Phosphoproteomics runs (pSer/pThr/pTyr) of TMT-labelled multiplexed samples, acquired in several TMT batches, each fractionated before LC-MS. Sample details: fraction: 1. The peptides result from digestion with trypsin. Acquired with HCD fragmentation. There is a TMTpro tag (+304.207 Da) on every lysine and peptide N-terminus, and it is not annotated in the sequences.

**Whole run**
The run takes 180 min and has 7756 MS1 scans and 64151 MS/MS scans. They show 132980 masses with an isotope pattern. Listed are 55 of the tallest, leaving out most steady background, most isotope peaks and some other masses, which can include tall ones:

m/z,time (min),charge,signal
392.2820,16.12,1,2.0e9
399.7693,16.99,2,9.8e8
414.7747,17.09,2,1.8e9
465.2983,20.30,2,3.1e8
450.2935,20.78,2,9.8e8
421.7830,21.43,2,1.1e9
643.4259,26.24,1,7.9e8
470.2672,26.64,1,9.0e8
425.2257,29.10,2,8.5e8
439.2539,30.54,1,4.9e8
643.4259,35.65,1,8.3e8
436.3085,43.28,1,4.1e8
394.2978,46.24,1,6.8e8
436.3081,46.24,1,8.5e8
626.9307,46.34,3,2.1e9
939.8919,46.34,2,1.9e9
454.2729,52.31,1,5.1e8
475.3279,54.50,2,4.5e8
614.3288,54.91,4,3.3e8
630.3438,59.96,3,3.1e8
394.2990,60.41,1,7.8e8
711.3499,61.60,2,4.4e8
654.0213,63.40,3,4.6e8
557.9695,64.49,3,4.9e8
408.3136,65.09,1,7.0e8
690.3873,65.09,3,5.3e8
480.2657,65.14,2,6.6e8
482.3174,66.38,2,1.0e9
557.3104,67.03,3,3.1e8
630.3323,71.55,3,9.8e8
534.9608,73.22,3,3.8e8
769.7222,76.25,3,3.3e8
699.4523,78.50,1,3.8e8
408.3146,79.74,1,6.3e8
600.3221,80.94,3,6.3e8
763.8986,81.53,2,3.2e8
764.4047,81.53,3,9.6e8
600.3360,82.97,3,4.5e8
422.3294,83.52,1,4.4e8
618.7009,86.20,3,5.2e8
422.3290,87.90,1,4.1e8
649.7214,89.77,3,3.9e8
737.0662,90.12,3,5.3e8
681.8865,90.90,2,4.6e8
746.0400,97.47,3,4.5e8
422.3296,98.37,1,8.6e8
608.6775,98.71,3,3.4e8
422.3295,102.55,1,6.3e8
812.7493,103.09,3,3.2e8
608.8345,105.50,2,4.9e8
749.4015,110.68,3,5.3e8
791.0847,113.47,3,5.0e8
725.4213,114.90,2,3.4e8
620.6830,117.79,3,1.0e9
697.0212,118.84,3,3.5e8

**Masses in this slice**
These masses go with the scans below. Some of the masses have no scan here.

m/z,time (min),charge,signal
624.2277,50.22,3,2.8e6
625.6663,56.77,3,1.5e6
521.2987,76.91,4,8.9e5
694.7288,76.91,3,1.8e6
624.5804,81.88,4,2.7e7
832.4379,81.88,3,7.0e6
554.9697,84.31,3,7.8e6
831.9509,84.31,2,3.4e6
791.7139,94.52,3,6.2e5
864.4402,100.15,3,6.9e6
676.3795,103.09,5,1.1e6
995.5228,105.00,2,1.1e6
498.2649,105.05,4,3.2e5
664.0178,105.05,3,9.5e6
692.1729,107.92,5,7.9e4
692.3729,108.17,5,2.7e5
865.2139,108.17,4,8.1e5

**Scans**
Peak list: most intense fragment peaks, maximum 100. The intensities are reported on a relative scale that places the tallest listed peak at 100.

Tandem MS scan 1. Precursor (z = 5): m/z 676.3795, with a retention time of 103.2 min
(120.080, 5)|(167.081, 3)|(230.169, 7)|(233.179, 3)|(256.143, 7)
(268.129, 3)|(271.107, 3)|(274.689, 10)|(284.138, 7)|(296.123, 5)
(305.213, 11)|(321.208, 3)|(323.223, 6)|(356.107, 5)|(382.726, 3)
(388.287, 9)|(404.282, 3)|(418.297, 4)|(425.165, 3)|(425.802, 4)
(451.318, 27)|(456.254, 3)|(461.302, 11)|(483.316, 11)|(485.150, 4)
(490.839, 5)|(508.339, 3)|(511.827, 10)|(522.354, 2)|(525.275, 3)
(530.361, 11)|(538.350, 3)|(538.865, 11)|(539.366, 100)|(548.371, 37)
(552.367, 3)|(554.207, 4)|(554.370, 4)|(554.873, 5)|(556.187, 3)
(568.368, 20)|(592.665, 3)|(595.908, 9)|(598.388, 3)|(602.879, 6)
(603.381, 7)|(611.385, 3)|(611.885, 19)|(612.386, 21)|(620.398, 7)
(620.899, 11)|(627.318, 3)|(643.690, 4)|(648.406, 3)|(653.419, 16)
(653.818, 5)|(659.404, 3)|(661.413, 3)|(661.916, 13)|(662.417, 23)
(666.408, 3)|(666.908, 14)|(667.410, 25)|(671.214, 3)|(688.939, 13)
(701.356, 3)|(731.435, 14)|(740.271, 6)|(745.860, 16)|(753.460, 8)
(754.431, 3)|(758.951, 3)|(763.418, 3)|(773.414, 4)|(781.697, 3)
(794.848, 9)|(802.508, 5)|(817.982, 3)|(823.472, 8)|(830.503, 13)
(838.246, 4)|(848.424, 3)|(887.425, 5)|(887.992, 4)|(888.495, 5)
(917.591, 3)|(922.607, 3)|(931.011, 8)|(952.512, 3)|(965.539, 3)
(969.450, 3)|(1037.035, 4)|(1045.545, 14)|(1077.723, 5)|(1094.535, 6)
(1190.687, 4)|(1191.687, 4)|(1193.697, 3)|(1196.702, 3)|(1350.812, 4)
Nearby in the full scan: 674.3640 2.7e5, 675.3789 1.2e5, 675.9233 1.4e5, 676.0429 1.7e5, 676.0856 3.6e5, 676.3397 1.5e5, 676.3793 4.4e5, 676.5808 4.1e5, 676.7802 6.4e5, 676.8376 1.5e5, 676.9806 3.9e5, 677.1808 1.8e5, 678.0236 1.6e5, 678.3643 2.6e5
Candidate sequences:
1) LKN[+0.9840]GLSQPS[+79.9663]EEEADIPKPK: 90%
What each peak is:
y1 451.318
y2 548.371
y2(2+) 274.689
y3(2+) 490.839
y4 1077.723
y4(2+) 539.366
y5(2+) 595.908
y6(2+) 653.419
y7(2+) 688.939
y8(2+) 753.460
y9(2+) 817.982
b1 418.297
b2(2+) 425.802
b3(2+) 483.316
b4(2+) 511.827
b5(2+) 568.368
b6(2+) 611.885
b7 1350.812
b14(2+) 1094.535
y2-18 530.361
y12-98(2+) 965.539
b6-18(2+) 602.879
b7-18(2+) 666.908
b9-98(2+) 758.951
b10-98(2+) 823.472
b11-98(2+) 887.992
b12-98(2+) 952.512
b14-98(2+) 1045.545
whole tag 305.213
b6-18(2+) 13C 603.381
b6(2+) 13C 612.386
b11-98(2+) 13C 888.495

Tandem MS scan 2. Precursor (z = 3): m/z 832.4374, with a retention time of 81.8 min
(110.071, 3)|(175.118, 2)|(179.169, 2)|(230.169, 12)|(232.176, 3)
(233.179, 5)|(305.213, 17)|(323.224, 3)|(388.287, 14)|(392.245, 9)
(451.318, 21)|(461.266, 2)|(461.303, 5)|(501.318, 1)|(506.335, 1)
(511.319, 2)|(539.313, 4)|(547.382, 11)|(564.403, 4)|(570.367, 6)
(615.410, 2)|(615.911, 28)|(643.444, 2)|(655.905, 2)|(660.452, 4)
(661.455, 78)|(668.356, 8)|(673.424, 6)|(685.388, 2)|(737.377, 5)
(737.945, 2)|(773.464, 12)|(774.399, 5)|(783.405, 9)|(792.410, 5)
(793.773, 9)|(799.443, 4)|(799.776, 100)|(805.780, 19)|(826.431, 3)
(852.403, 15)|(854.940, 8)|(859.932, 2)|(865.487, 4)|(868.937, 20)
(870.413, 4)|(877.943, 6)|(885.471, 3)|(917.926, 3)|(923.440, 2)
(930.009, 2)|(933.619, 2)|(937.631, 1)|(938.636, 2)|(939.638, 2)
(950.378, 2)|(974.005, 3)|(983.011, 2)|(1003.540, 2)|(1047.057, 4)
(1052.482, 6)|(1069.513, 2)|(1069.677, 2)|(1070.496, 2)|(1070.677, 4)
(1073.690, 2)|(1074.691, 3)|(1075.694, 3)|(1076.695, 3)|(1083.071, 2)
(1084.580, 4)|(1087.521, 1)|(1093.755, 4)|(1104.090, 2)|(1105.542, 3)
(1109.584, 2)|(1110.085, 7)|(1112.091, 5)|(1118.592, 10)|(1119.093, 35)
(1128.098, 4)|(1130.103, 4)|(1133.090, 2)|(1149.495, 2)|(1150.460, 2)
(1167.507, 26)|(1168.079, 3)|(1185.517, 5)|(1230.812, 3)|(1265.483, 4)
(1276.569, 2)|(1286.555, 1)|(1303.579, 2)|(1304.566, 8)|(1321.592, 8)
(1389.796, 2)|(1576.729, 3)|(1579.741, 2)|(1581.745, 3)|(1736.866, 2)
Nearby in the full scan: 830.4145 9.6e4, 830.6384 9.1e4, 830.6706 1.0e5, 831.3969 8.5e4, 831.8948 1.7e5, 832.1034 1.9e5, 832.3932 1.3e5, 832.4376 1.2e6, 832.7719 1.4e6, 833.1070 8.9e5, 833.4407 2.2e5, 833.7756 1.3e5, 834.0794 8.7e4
Candidate sequences:
1) SFES[+79.9663]DAEDHKPLK: 99%
What each peak is:
y1 451.318
y2 564.403
y3 661.455
y4 1093.755
y4(2+) 547.382
y5 1230.812
y5(2+) 615.911
y6(2+) 673.424
y7(2+) 737.945
y8(2+) 773.464
b1 392.245
b2 539.313
b3 668.356
b5 950.378
b7 1150.460
b8 1265.483
b10(2+) 917.926
y3-18 643.444
y10-98(2+) 865.487
y11-98(2+) 930.009
y12-98(2+) 1003.540
b4-98 737.377
b5-98 852.403
b6-98 923.440
b7-98 1052.482
b8-98 1167.507
b9-98 1304.566
b10-98 1736.866
b10-98(2+) 868.937
b12-98(2+) 974.005
a2 511.319
prec-98(3+) 799.776
prec-18(3+) 826.431
int. HK 570.367
int. DHK 685.388
Imm-H 110.071
whole tag 305.213

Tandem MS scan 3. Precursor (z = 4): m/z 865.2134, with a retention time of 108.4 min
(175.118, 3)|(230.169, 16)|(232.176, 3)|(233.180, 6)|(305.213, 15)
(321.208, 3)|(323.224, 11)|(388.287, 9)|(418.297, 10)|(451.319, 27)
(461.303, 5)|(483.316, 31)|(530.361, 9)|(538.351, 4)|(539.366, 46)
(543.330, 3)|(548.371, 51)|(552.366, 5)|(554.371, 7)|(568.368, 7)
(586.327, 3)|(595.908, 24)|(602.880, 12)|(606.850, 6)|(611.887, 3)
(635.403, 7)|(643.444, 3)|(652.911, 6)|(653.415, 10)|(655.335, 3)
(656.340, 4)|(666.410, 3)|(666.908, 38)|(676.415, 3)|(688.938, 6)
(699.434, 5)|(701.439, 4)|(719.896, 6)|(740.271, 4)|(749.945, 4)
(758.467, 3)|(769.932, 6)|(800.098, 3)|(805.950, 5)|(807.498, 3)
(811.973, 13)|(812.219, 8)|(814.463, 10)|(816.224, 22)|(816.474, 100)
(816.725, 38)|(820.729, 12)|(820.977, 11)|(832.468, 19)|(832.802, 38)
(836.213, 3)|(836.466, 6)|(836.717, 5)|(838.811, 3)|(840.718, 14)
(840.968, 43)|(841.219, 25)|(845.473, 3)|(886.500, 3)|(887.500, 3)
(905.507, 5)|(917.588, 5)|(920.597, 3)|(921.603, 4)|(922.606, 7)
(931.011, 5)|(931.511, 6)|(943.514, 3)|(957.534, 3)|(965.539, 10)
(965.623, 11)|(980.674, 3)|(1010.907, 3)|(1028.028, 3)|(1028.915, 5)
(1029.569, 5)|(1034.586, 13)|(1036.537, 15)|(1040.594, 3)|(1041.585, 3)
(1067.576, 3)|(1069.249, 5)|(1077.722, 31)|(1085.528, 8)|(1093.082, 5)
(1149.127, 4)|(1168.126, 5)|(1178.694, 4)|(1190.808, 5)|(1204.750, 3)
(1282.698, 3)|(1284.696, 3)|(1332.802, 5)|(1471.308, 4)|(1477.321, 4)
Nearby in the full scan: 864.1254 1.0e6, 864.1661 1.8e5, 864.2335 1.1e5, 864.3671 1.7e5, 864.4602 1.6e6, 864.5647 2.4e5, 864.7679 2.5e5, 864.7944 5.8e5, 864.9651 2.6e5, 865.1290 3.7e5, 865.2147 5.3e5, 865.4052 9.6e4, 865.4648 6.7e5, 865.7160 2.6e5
Against scan 1, this peptide measures about 79.96 Da heavier. Shared peaks include scan 1's b5(2+), y1, y2, y4, y4(2+), y5(2+), y6(2+) and y7(2+).
Candidate sequences:
1) LKN[+0.9840]GLS[+79.9663]QPS[+79.9663]EEEADIPKPK: 90%
What each peak is:
y1 451.319
y2 548.371
y3 980.674
y4 1077.722
y4(2+) 539.366
y5 1190.808
y5(2+) 595.908
y6(2+) 653.415
y7(2+) 688.938
b1 418.297
b3 965.623
b3(2+) 483.316
b5(2+) 568.368
y2-18 530.361
y12-98(2+) 965.539
y13-98(2+) 1029.569
b6-98 1204.750
b6-98(2+) 602.880
b7-98 1332.802
b7-98(2+) 666.908
b14-98(2+) 1085.528
prec-98(4+) 840.718
int. IPK 643.444
int. DIPK 758.467
whole tag 305.213
prec-98(4+) 13C 840.968
prec-98(4+) 13C2 841.219

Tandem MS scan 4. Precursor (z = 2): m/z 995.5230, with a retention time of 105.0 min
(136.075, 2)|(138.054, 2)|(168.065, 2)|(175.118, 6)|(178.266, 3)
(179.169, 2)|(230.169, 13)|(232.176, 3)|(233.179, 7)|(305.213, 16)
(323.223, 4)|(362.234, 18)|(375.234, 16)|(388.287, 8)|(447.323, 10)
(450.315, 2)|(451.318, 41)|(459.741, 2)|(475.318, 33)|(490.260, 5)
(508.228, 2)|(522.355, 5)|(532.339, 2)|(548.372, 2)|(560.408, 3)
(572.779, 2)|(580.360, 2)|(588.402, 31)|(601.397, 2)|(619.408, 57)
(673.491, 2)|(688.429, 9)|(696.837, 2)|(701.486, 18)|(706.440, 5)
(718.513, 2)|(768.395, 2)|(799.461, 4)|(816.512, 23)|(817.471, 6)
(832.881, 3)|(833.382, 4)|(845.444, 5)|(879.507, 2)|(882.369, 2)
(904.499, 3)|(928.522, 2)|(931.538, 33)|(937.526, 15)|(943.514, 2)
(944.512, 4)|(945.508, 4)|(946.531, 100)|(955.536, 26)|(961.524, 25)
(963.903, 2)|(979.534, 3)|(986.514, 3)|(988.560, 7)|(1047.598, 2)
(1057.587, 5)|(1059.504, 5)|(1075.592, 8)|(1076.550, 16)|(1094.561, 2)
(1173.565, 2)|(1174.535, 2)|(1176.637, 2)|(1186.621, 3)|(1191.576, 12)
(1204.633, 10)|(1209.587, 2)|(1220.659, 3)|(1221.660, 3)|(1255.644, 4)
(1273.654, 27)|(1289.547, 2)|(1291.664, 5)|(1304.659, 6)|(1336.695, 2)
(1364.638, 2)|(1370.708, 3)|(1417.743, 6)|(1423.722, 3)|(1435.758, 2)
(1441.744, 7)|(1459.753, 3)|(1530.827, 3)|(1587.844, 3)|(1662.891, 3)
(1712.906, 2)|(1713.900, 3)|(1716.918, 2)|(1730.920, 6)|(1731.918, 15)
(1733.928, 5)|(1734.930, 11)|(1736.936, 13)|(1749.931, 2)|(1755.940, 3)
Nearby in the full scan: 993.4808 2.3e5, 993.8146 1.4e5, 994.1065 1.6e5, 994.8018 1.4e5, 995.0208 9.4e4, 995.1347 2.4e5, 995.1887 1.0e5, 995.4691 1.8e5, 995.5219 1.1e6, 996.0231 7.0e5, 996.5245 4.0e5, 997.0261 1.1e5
Candidate sequences:
1) GILLDDGSES[+79.9663]PAK: 99%
What each peak is:
y1 451.318
y2 522.355
y3 619.408
y7 1059.504
y8 1174.535
y9 1289.547
b1 362.234
b2 475.318
b3 588.402
b4 701.486
b5 816.512
b6 931.538
b7 988.560
b8 1075.592
b9 1204.633
y3-18 601.397
y4-98 688.429
y4-18 768.395
y5-98 817.471
y6-98 904.499
y7-98 961.524
y8-98 1076.550
y9-98 1191.576
y10-98 1304.659
y11-98 1417.743
y12-98 1530.827
b8-18 1057.587
b9-18 1186.621
b10-98 1273.654
b11-98 1370.708
b12-98 1441.744
a2 447.323
a3 560.408
a4 673.491
a8 1047.598
a9 1176.637
prec-98(2+) 946.531
prec-18(2+) 986.514
whole tag 305.213

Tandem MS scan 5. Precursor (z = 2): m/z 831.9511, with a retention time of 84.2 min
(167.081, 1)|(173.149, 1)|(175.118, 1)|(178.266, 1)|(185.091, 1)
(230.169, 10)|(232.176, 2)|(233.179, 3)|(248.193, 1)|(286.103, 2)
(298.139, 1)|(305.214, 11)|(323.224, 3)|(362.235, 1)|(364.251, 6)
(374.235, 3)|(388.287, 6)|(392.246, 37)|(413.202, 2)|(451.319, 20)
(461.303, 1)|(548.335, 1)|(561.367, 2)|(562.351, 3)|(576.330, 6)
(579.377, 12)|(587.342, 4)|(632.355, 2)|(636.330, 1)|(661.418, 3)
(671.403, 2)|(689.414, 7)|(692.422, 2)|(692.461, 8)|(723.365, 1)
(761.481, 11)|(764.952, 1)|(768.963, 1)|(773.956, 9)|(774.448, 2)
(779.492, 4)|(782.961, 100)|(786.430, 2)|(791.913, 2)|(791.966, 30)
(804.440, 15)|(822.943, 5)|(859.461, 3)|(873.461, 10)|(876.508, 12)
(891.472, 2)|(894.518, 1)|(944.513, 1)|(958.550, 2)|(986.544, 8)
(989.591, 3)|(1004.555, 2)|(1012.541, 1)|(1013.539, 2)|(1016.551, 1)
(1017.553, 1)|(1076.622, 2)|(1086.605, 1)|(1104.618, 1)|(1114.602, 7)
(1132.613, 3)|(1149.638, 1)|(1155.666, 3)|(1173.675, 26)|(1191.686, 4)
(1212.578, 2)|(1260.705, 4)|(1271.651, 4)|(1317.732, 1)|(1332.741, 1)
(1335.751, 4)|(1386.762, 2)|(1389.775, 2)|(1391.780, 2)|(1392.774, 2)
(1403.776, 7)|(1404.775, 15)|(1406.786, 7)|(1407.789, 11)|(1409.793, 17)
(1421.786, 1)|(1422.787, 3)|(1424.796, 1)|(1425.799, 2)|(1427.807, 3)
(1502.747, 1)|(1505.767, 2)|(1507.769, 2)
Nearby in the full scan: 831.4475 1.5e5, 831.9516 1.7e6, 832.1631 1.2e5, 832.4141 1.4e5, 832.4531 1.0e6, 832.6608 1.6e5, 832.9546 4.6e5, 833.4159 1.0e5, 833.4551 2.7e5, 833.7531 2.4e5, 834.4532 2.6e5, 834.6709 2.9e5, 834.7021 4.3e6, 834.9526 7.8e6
Candidate sequences:
1) SPSIDS[+79.9663]IQK: 99%
What each peak is:
y1 451.319
y2 579.377
y3 692.461
y4 859.461
y8 1271.651
y8(2+) 636.330
b1 392.246
b3 576.330
b4 689.414
b5 804.440
b8 1212.578
y2-18 561.367
y2-17 562.351
y4-98 761.481
y5-98 876.508
y6-98 989.591
y7-98 1076.622
y8-98 1173.675
y8-98(2+) 587.342
b4-18 671.403
b5-18 786.430
b6-98 873.461
b7-98 986.544
b8-98 1114.602
a1 364.251
a2 461.303
a3 548.335
a4 661.418
prec-98(2+) 782.961
prec-18(2+) 822.943
int. PS-18 167.081
int. PS 185.091
int. PSID 413.202
whole tag 305.214

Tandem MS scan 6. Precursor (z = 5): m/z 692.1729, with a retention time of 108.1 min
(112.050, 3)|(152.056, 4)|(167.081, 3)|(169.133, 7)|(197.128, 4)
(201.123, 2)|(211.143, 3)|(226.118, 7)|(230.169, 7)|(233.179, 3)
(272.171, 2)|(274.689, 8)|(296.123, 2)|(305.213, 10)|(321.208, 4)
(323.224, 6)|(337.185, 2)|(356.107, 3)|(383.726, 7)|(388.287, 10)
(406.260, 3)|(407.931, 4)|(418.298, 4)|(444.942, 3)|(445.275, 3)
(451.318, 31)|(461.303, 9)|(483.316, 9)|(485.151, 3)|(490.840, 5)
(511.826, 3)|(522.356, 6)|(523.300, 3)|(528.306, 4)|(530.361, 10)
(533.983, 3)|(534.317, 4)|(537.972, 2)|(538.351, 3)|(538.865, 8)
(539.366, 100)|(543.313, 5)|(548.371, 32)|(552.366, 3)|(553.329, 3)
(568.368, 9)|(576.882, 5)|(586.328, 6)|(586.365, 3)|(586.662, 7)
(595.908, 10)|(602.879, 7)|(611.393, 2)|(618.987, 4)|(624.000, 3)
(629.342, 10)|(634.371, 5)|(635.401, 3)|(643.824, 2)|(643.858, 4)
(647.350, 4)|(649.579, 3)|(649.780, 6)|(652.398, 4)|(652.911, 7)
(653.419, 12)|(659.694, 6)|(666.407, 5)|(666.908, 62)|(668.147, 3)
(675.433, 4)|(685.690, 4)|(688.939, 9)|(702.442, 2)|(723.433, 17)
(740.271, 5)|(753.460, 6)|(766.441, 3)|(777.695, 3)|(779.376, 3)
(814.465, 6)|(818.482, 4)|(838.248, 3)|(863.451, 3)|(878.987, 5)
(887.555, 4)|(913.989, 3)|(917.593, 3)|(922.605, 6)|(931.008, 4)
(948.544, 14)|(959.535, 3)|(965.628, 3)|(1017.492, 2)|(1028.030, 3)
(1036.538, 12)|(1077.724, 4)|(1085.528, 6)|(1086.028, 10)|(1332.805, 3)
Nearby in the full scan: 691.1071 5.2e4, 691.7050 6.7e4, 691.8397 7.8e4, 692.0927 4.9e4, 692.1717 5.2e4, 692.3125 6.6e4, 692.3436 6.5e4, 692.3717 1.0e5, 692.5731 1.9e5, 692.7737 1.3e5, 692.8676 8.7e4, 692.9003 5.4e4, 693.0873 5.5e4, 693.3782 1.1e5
Compared with scan 3, the neutral mass is about 1.00 Da lighter. The peaks in common include scan 3's b1, y1, y2, y4, y4(2+), y5(2+), y6(2+) and y7(2+).
Candidate sequences:
1) LKNGLS[+79.9663]QPS[+79.9663]EEEADIPKPK: 50%
What each peak is:
y1 451.318
y2 548.371
y2(2+) 274.689
y3(2+) 490.840
y4 1077.724
y4(2+) 539.366
y5(2+) 595.908
y6(2+) 653.419
y7(2+) 688.939
y8(2+) 753.460
b1 418.298
y2-18 530.361
whole tag 305.213

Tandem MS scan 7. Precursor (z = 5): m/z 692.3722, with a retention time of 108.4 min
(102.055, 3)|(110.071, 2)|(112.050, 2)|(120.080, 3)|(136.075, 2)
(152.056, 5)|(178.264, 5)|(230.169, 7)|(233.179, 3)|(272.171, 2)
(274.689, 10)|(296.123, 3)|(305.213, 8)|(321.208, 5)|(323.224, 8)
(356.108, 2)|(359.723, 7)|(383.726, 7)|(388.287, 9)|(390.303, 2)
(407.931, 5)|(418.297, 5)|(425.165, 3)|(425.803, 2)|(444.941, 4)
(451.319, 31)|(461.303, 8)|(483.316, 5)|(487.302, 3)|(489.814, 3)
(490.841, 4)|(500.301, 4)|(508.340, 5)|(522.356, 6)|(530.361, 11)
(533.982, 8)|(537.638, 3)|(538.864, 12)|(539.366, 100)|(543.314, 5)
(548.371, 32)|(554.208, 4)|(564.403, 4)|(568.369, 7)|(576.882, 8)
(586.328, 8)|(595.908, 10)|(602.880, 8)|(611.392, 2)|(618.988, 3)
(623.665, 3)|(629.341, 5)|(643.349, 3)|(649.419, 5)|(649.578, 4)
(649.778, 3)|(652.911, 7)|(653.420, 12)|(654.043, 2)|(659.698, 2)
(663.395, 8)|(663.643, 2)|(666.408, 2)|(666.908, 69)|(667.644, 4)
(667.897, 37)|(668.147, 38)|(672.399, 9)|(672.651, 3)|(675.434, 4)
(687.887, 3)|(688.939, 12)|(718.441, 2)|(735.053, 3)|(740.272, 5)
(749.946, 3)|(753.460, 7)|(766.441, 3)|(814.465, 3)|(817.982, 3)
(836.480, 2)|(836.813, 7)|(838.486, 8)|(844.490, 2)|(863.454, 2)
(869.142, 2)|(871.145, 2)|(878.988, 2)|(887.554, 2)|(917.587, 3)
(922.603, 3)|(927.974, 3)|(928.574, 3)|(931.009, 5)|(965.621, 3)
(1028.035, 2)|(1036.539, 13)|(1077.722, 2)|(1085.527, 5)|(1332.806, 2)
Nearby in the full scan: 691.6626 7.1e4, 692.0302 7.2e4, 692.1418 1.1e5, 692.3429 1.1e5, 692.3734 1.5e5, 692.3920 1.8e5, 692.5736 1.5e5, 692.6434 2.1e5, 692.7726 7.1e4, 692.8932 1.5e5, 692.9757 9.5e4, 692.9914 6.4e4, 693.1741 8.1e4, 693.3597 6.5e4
The same neutral mass as scan 3, at another charge and at about the same time. The peaks in common include scan 3's b5(2+), y1, y2, y4, y4(2+), y5(2+), y6(2+) and y7(2+).
Candidate sequences:
1) LKN[+0.9840]GLS[+79.9663]QPS[+79.9663]EEEADIPKPK: 90%
What each peak is:
y1 451.319
y2 548.371
y2(2+) 274.689
y3(2+) 490.841
y4 1077.722
y4(2+) 539.366
y5(2+) 595.908
y6(2+) 653.420
y7(2+) 688.939
y8(2+) 753.460
y9(2+) 817.982
b1 418.297
b2(2+) 425.803
b3 965.621
b3(2+) 483.316
b5(2+) 568.369
y2-18 530.361
b6-98(2+) 602.880
b6-17(2+) 643.349
b7-98 1332.806
b7-98(2+) 666.908
b10-98(2+) 863.454
b11-98(2+) 927.974
b14-98(2+) 1085.527
a1 390.303
int. KN[+0.9840]GL 718.441
Imm-E 102.055
whole tag 305.213

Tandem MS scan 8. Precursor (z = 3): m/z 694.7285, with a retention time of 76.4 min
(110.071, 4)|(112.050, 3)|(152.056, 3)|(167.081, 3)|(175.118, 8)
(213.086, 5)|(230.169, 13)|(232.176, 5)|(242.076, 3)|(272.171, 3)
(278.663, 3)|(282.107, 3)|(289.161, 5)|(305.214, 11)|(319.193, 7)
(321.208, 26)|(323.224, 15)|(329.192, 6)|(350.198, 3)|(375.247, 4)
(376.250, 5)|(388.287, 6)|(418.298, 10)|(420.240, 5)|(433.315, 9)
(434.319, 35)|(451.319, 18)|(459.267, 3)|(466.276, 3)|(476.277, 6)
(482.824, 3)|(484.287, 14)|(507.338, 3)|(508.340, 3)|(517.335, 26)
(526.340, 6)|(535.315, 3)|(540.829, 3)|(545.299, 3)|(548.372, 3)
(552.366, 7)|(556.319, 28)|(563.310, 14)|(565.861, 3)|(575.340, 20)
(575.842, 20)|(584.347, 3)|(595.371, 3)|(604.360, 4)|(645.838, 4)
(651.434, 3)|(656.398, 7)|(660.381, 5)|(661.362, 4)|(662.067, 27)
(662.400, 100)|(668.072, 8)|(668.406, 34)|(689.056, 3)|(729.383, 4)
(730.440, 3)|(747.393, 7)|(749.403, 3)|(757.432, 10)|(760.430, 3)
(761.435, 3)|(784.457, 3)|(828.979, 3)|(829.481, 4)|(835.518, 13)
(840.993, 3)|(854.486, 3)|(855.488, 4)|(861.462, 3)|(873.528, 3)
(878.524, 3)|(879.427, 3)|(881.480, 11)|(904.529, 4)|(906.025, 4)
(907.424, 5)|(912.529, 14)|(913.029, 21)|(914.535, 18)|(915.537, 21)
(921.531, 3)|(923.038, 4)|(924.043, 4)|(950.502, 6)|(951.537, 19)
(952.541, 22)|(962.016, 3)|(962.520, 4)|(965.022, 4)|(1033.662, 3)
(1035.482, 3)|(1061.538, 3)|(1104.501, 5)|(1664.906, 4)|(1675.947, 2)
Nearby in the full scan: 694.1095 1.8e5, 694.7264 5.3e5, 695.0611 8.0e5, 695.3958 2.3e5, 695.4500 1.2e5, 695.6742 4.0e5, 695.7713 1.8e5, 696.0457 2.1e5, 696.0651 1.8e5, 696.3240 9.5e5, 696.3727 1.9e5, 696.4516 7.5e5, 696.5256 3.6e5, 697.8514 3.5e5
Candidate sequences:
1) IGGKS[+79.9663]PPPPPPPPR: 85%
2) LGGKS[+79.9663]PPPPPPPPR: 10%
What each peak is, taking the likeliest candidate:
y1 175.118
y2 272.171
y4 466.276
y6 660.381
y7 757.432
y8 854.486
y9 951.537
y9(2+) 476.277
b1 418.298
b4(2+) 482.824
b9(2+) 760.430
b5-98 1033.662
b5-98(2+) 517.335
b6-98(2+) 565.861
prec-98(3+) 662.067
prec-17(3+) 689.056
whole tag 305.214
y8 13C 855.488
y9 13C 952.541

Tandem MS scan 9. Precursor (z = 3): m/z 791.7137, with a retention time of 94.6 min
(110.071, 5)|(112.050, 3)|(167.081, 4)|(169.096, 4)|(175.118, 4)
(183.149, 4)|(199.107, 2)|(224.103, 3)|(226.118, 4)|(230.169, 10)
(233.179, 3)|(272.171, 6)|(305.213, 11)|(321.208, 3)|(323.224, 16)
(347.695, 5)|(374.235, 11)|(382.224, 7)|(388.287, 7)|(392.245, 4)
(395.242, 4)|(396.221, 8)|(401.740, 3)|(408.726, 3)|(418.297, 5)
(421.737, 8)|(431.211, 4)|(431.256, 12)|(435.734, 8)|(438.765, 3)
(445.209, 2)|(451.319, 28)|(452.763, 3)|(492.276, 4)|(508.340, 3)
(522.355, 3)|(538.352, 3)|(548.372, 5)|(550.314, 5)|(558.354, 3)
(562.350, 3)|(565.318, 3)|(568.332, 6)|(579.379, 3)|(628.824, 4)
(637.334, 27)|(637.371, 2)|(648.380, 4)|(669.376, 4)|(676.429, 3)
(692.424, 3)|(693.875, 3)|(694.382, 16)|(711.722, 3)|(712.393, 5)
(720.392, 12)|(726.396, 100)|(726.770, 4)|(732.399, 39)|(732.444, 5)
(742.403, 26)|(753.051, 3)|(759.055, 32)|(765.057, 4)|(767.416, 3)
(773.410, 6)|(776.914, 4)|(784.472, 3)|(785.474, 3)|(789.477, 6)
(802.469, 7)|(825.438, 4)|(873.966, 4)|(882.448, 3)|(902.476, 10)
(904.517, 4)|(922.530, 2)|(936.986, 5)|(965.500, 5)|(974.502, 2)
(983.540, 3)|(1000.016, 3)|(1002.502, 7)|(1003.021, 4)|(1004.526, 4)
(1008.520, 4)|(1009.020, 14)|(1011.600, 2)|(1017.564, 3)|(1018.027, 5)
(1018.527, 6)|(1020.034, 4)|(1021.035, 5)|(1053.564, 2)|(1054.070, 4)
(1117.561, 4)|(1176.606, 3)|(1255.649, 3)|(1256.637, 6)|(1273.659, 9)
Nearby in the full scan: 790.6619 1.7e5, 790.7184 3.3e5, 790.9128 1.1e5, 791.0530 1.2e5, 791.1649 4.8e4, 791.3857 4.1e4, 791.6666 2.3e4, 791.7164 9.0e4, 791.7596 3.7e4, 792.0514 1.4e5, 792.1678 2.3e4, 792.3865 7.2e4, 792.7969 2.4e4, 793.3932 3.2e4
Candidate sequences:
1) S[+79.9663]GPPS[+79.9663]PLPTATSFSGPRPR: 90%
What each peak is:
y1 175.118
y2 272.171
y6 669.376
y7(2+) 408.726
y9 1004.526
y11 1176.606
y12 1273.659
y12(2+) 637.334
y13(2+) 693.875
y14(2+) 742.403
y5-17 565.318
y12-18 1255.649
y12-17 1256.637
y12-17(2+) 628.824
y15-98(2+) 776.914
y16-98(2+) 825.438
y17-98(2+) 873.966
y18-98(2+) 902.476
b2-98 431.256
b7-98 1002.502
prec-98(3+) 759.055
whole tag 305.213

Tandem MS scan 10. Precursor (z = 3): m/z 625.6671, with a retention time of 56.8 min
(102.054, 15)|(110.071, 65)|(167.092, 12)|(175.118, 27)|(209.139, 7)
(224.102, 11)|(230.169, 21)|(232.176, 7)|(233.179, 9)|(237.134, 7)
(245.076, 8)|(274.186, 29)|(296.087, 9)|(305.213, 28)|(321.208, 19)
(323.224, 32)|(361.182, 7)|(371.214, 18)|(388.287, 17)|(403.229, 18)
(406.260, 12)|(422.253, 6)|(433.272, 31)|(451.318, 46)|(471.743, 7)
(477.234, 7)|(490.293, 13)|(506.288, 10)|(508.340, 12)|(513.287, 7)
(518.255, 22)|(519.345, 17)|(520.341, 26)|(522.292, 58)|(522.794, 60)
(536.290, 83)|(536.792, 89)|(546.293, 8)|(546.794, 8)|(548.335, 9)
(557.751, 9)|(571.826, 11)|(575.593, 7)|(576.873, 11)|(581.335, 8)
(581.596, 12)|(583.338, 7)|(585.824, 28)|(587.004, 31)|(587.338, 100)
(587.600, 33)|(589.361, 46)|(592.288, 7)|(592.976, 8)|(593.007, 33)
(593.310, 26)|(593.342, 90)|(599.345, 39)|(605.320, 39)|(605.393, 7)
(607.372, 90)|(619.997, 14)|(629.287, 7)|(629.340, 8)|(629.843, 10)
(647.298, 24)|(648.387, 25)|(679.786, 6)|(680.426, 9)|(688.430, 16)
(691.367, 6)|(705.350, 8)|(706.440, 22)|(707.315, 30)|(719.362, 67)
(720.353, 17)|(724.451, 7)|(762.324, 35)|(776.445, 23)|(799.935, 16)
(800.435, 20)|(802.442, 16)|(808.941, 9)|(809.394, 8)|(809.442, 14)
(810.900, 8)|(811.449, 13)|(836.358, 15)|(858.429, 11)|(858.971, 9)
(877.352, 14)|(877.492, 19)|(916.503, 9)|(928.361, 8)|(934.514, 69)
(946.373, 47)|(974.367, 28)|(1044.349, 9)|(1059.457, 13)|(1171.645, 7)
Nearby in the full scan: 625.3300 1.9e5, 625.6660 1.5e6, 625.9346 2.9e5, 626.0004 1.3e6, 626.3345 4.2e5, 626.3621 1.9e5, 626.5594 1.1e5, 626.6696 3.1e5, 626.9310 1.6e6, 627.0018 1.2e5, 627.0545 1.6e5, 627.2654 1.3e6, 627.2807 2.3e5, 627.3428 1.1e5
Candidate sequences:
1) TLEQTGHVSS[+79.9663]K: 98%
What each peak is:
y1 451.318
y3 705.350
b1 406.260
b2 519.345
b3 648.387
b4 776.445
b5 877.492
b6 934.514
b7(2+) 536.290
b8(2+) 585.824
b9(2+) 629.340
y2-98 520.341
y3-98 607.372
y4-98 706.440
y5-98(2+) 422.253
y9-98(2+) 629.843
b6-18 916.503
prec-98(3+) 593.007
Imm-E 102.054
Imm-H 110.071
whole tag 305.213
b7(2+) 13C 536.792

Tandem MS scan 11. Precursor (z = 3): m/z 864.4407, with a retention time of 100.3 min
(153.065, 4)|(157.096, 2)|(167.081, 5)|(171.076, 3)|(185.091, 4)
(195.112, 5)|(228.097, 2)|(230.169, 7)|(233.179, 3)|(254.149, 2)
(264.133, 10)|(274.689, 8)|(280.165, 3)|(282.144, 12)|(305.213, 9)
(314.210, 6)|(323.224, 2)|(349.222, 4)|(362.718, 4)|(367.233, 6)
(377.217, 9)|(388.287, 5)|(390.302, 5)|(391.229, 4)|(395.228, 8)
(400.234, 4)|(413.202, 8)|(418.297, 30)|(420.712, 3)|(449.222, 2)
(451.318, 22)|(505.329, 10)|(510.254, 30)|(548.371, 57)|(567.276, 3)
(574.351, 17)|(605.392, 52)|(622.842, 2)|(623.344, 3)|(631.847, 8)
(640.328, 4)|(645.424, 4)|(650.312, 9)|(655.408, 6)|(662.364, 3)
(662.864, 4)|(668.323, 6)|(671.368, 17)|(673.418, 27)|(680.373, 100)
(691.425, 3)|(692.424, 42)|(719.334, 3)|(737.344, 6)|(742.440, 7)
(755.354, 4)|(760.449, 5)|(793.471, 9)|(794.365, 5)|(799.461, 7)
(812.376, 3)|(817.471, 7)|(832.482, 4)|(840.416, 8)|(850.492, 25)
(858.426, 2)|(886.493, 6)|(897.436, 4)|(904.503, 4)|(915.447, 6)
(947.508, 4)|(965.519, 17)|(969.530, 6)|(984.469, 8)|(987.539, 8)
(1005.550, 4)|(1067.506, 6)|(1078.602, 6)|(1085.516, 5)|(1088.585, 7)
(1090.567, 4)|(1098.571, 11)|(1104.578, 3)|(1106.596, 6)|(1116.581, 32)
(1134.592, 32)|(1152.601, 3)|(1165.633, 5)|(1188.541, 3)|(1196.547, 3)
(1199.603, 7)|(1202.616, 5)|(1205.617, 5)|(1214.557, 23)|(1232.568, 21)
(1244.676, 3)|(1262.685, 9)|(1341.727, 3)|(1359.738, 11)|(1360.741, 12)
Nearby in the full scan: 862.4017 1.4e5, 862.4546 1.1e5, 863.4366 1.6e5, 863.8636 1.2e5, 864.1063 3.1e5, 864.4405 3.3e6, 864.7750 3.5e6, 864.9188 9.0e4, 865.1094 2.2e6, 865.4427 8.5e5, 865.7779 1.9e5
Candidate sequences:
1) LSS[+79.9663]VSGSTEPPSLDGTSGPK: 90%
2) LSSVS[+79.9663]GSTEPPSLDGTSGPK: 5%
What each peak is, taking the likeliest candidate:
y1 451.318
y2 548.371
y2(2+) 274.689
y3 605.392
y4 692.424
y5 793.471
y6 850.492
y7 965.519
y8 1078.602
y9 1165.633
y10 1262.685
y10(2+) 631.847
y11 1359.738
y11(2+) 680.373
b1 418.297
b2 505.329
b5 858.426
b6 915.447
b9 1232.568
y6-18 832.482
y7-18 947.508
y10-18 1244.676
y10-18(2+) 622.842
y11-18 1341.727
y11-18(2+) 671.368
b3-98 574.351
b4-98 673.418
b5-98 760.449
b5-18 840.416
b6-98 817.471
b6-18 897.436
b7-98 904.503
b7-18 984.469
b8-98 1005.550
b8-18 1085.516
b9-98 1134.592
b9-18 1214.557
a1 390.302
int. PS-28 157.096
int. PS-18 167.081
int. PS 185.091
int. PP 195.112
int. PPS-18 264.133
int. PPS 282.144
int. PPSL 395.228
int. PSLD 413.202
int. PPSLD 510.254
int. PPSLDG 567.276
whole tag 305.213
y10-18(2+) 13C 623.344
y11 13C 1360.741

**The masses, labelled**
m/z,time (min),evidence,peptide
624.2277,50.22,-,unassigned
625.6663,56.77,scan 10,TLEQTGHVSS[+79.9663]K
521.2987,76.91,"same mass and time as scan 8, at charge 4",IGGKS[+79.9663]PPPPPPPPR
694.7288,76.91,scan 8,IGGKS[+79.9663]PPPPPPPPR
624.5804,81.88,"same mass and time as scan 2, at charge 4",SFES[+79.9663]DAEDHKPLK
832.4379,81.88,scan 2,SFES[+79.9663]DAEDHKPLK
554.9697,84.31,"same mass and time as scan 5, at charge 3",SPSIDS[+79.9663]IQK
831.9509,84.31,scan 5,SPSIDS[+79.9663]IQK
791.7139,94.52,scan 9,S[+79.9663]GPPS[+79.9663]PLPTATSFSGPRPR
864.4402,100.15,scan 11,LSS[+79.9663]VSGSTEPPSLDGTSGPK (site uncertain)
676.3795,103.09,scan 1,LKN[+0.9840]GLSQPS[+79.9663]EEEADIPKPK
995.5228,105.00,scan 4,GILLDDGSES[+79.9663]PAK
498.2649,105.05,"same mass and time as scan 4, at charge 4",GILLDDGSES[+79.9663]PAK
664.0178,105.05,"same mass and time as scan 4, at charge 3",GILLDDGSES[+79.9663]PAK
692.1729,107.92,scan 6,LKNGLS[+79.9663]QPS[+79.9663]EEEADIPKPK (uncertain)
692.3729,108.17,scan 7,LKN[+0.9840]GLS[+79.9663]QPS[+79.9663]EEEADIPKPK
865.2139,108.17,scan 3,LKN[+0.9840]GLS[+79.9663]QPS[+79.9663]EEEADIPKPK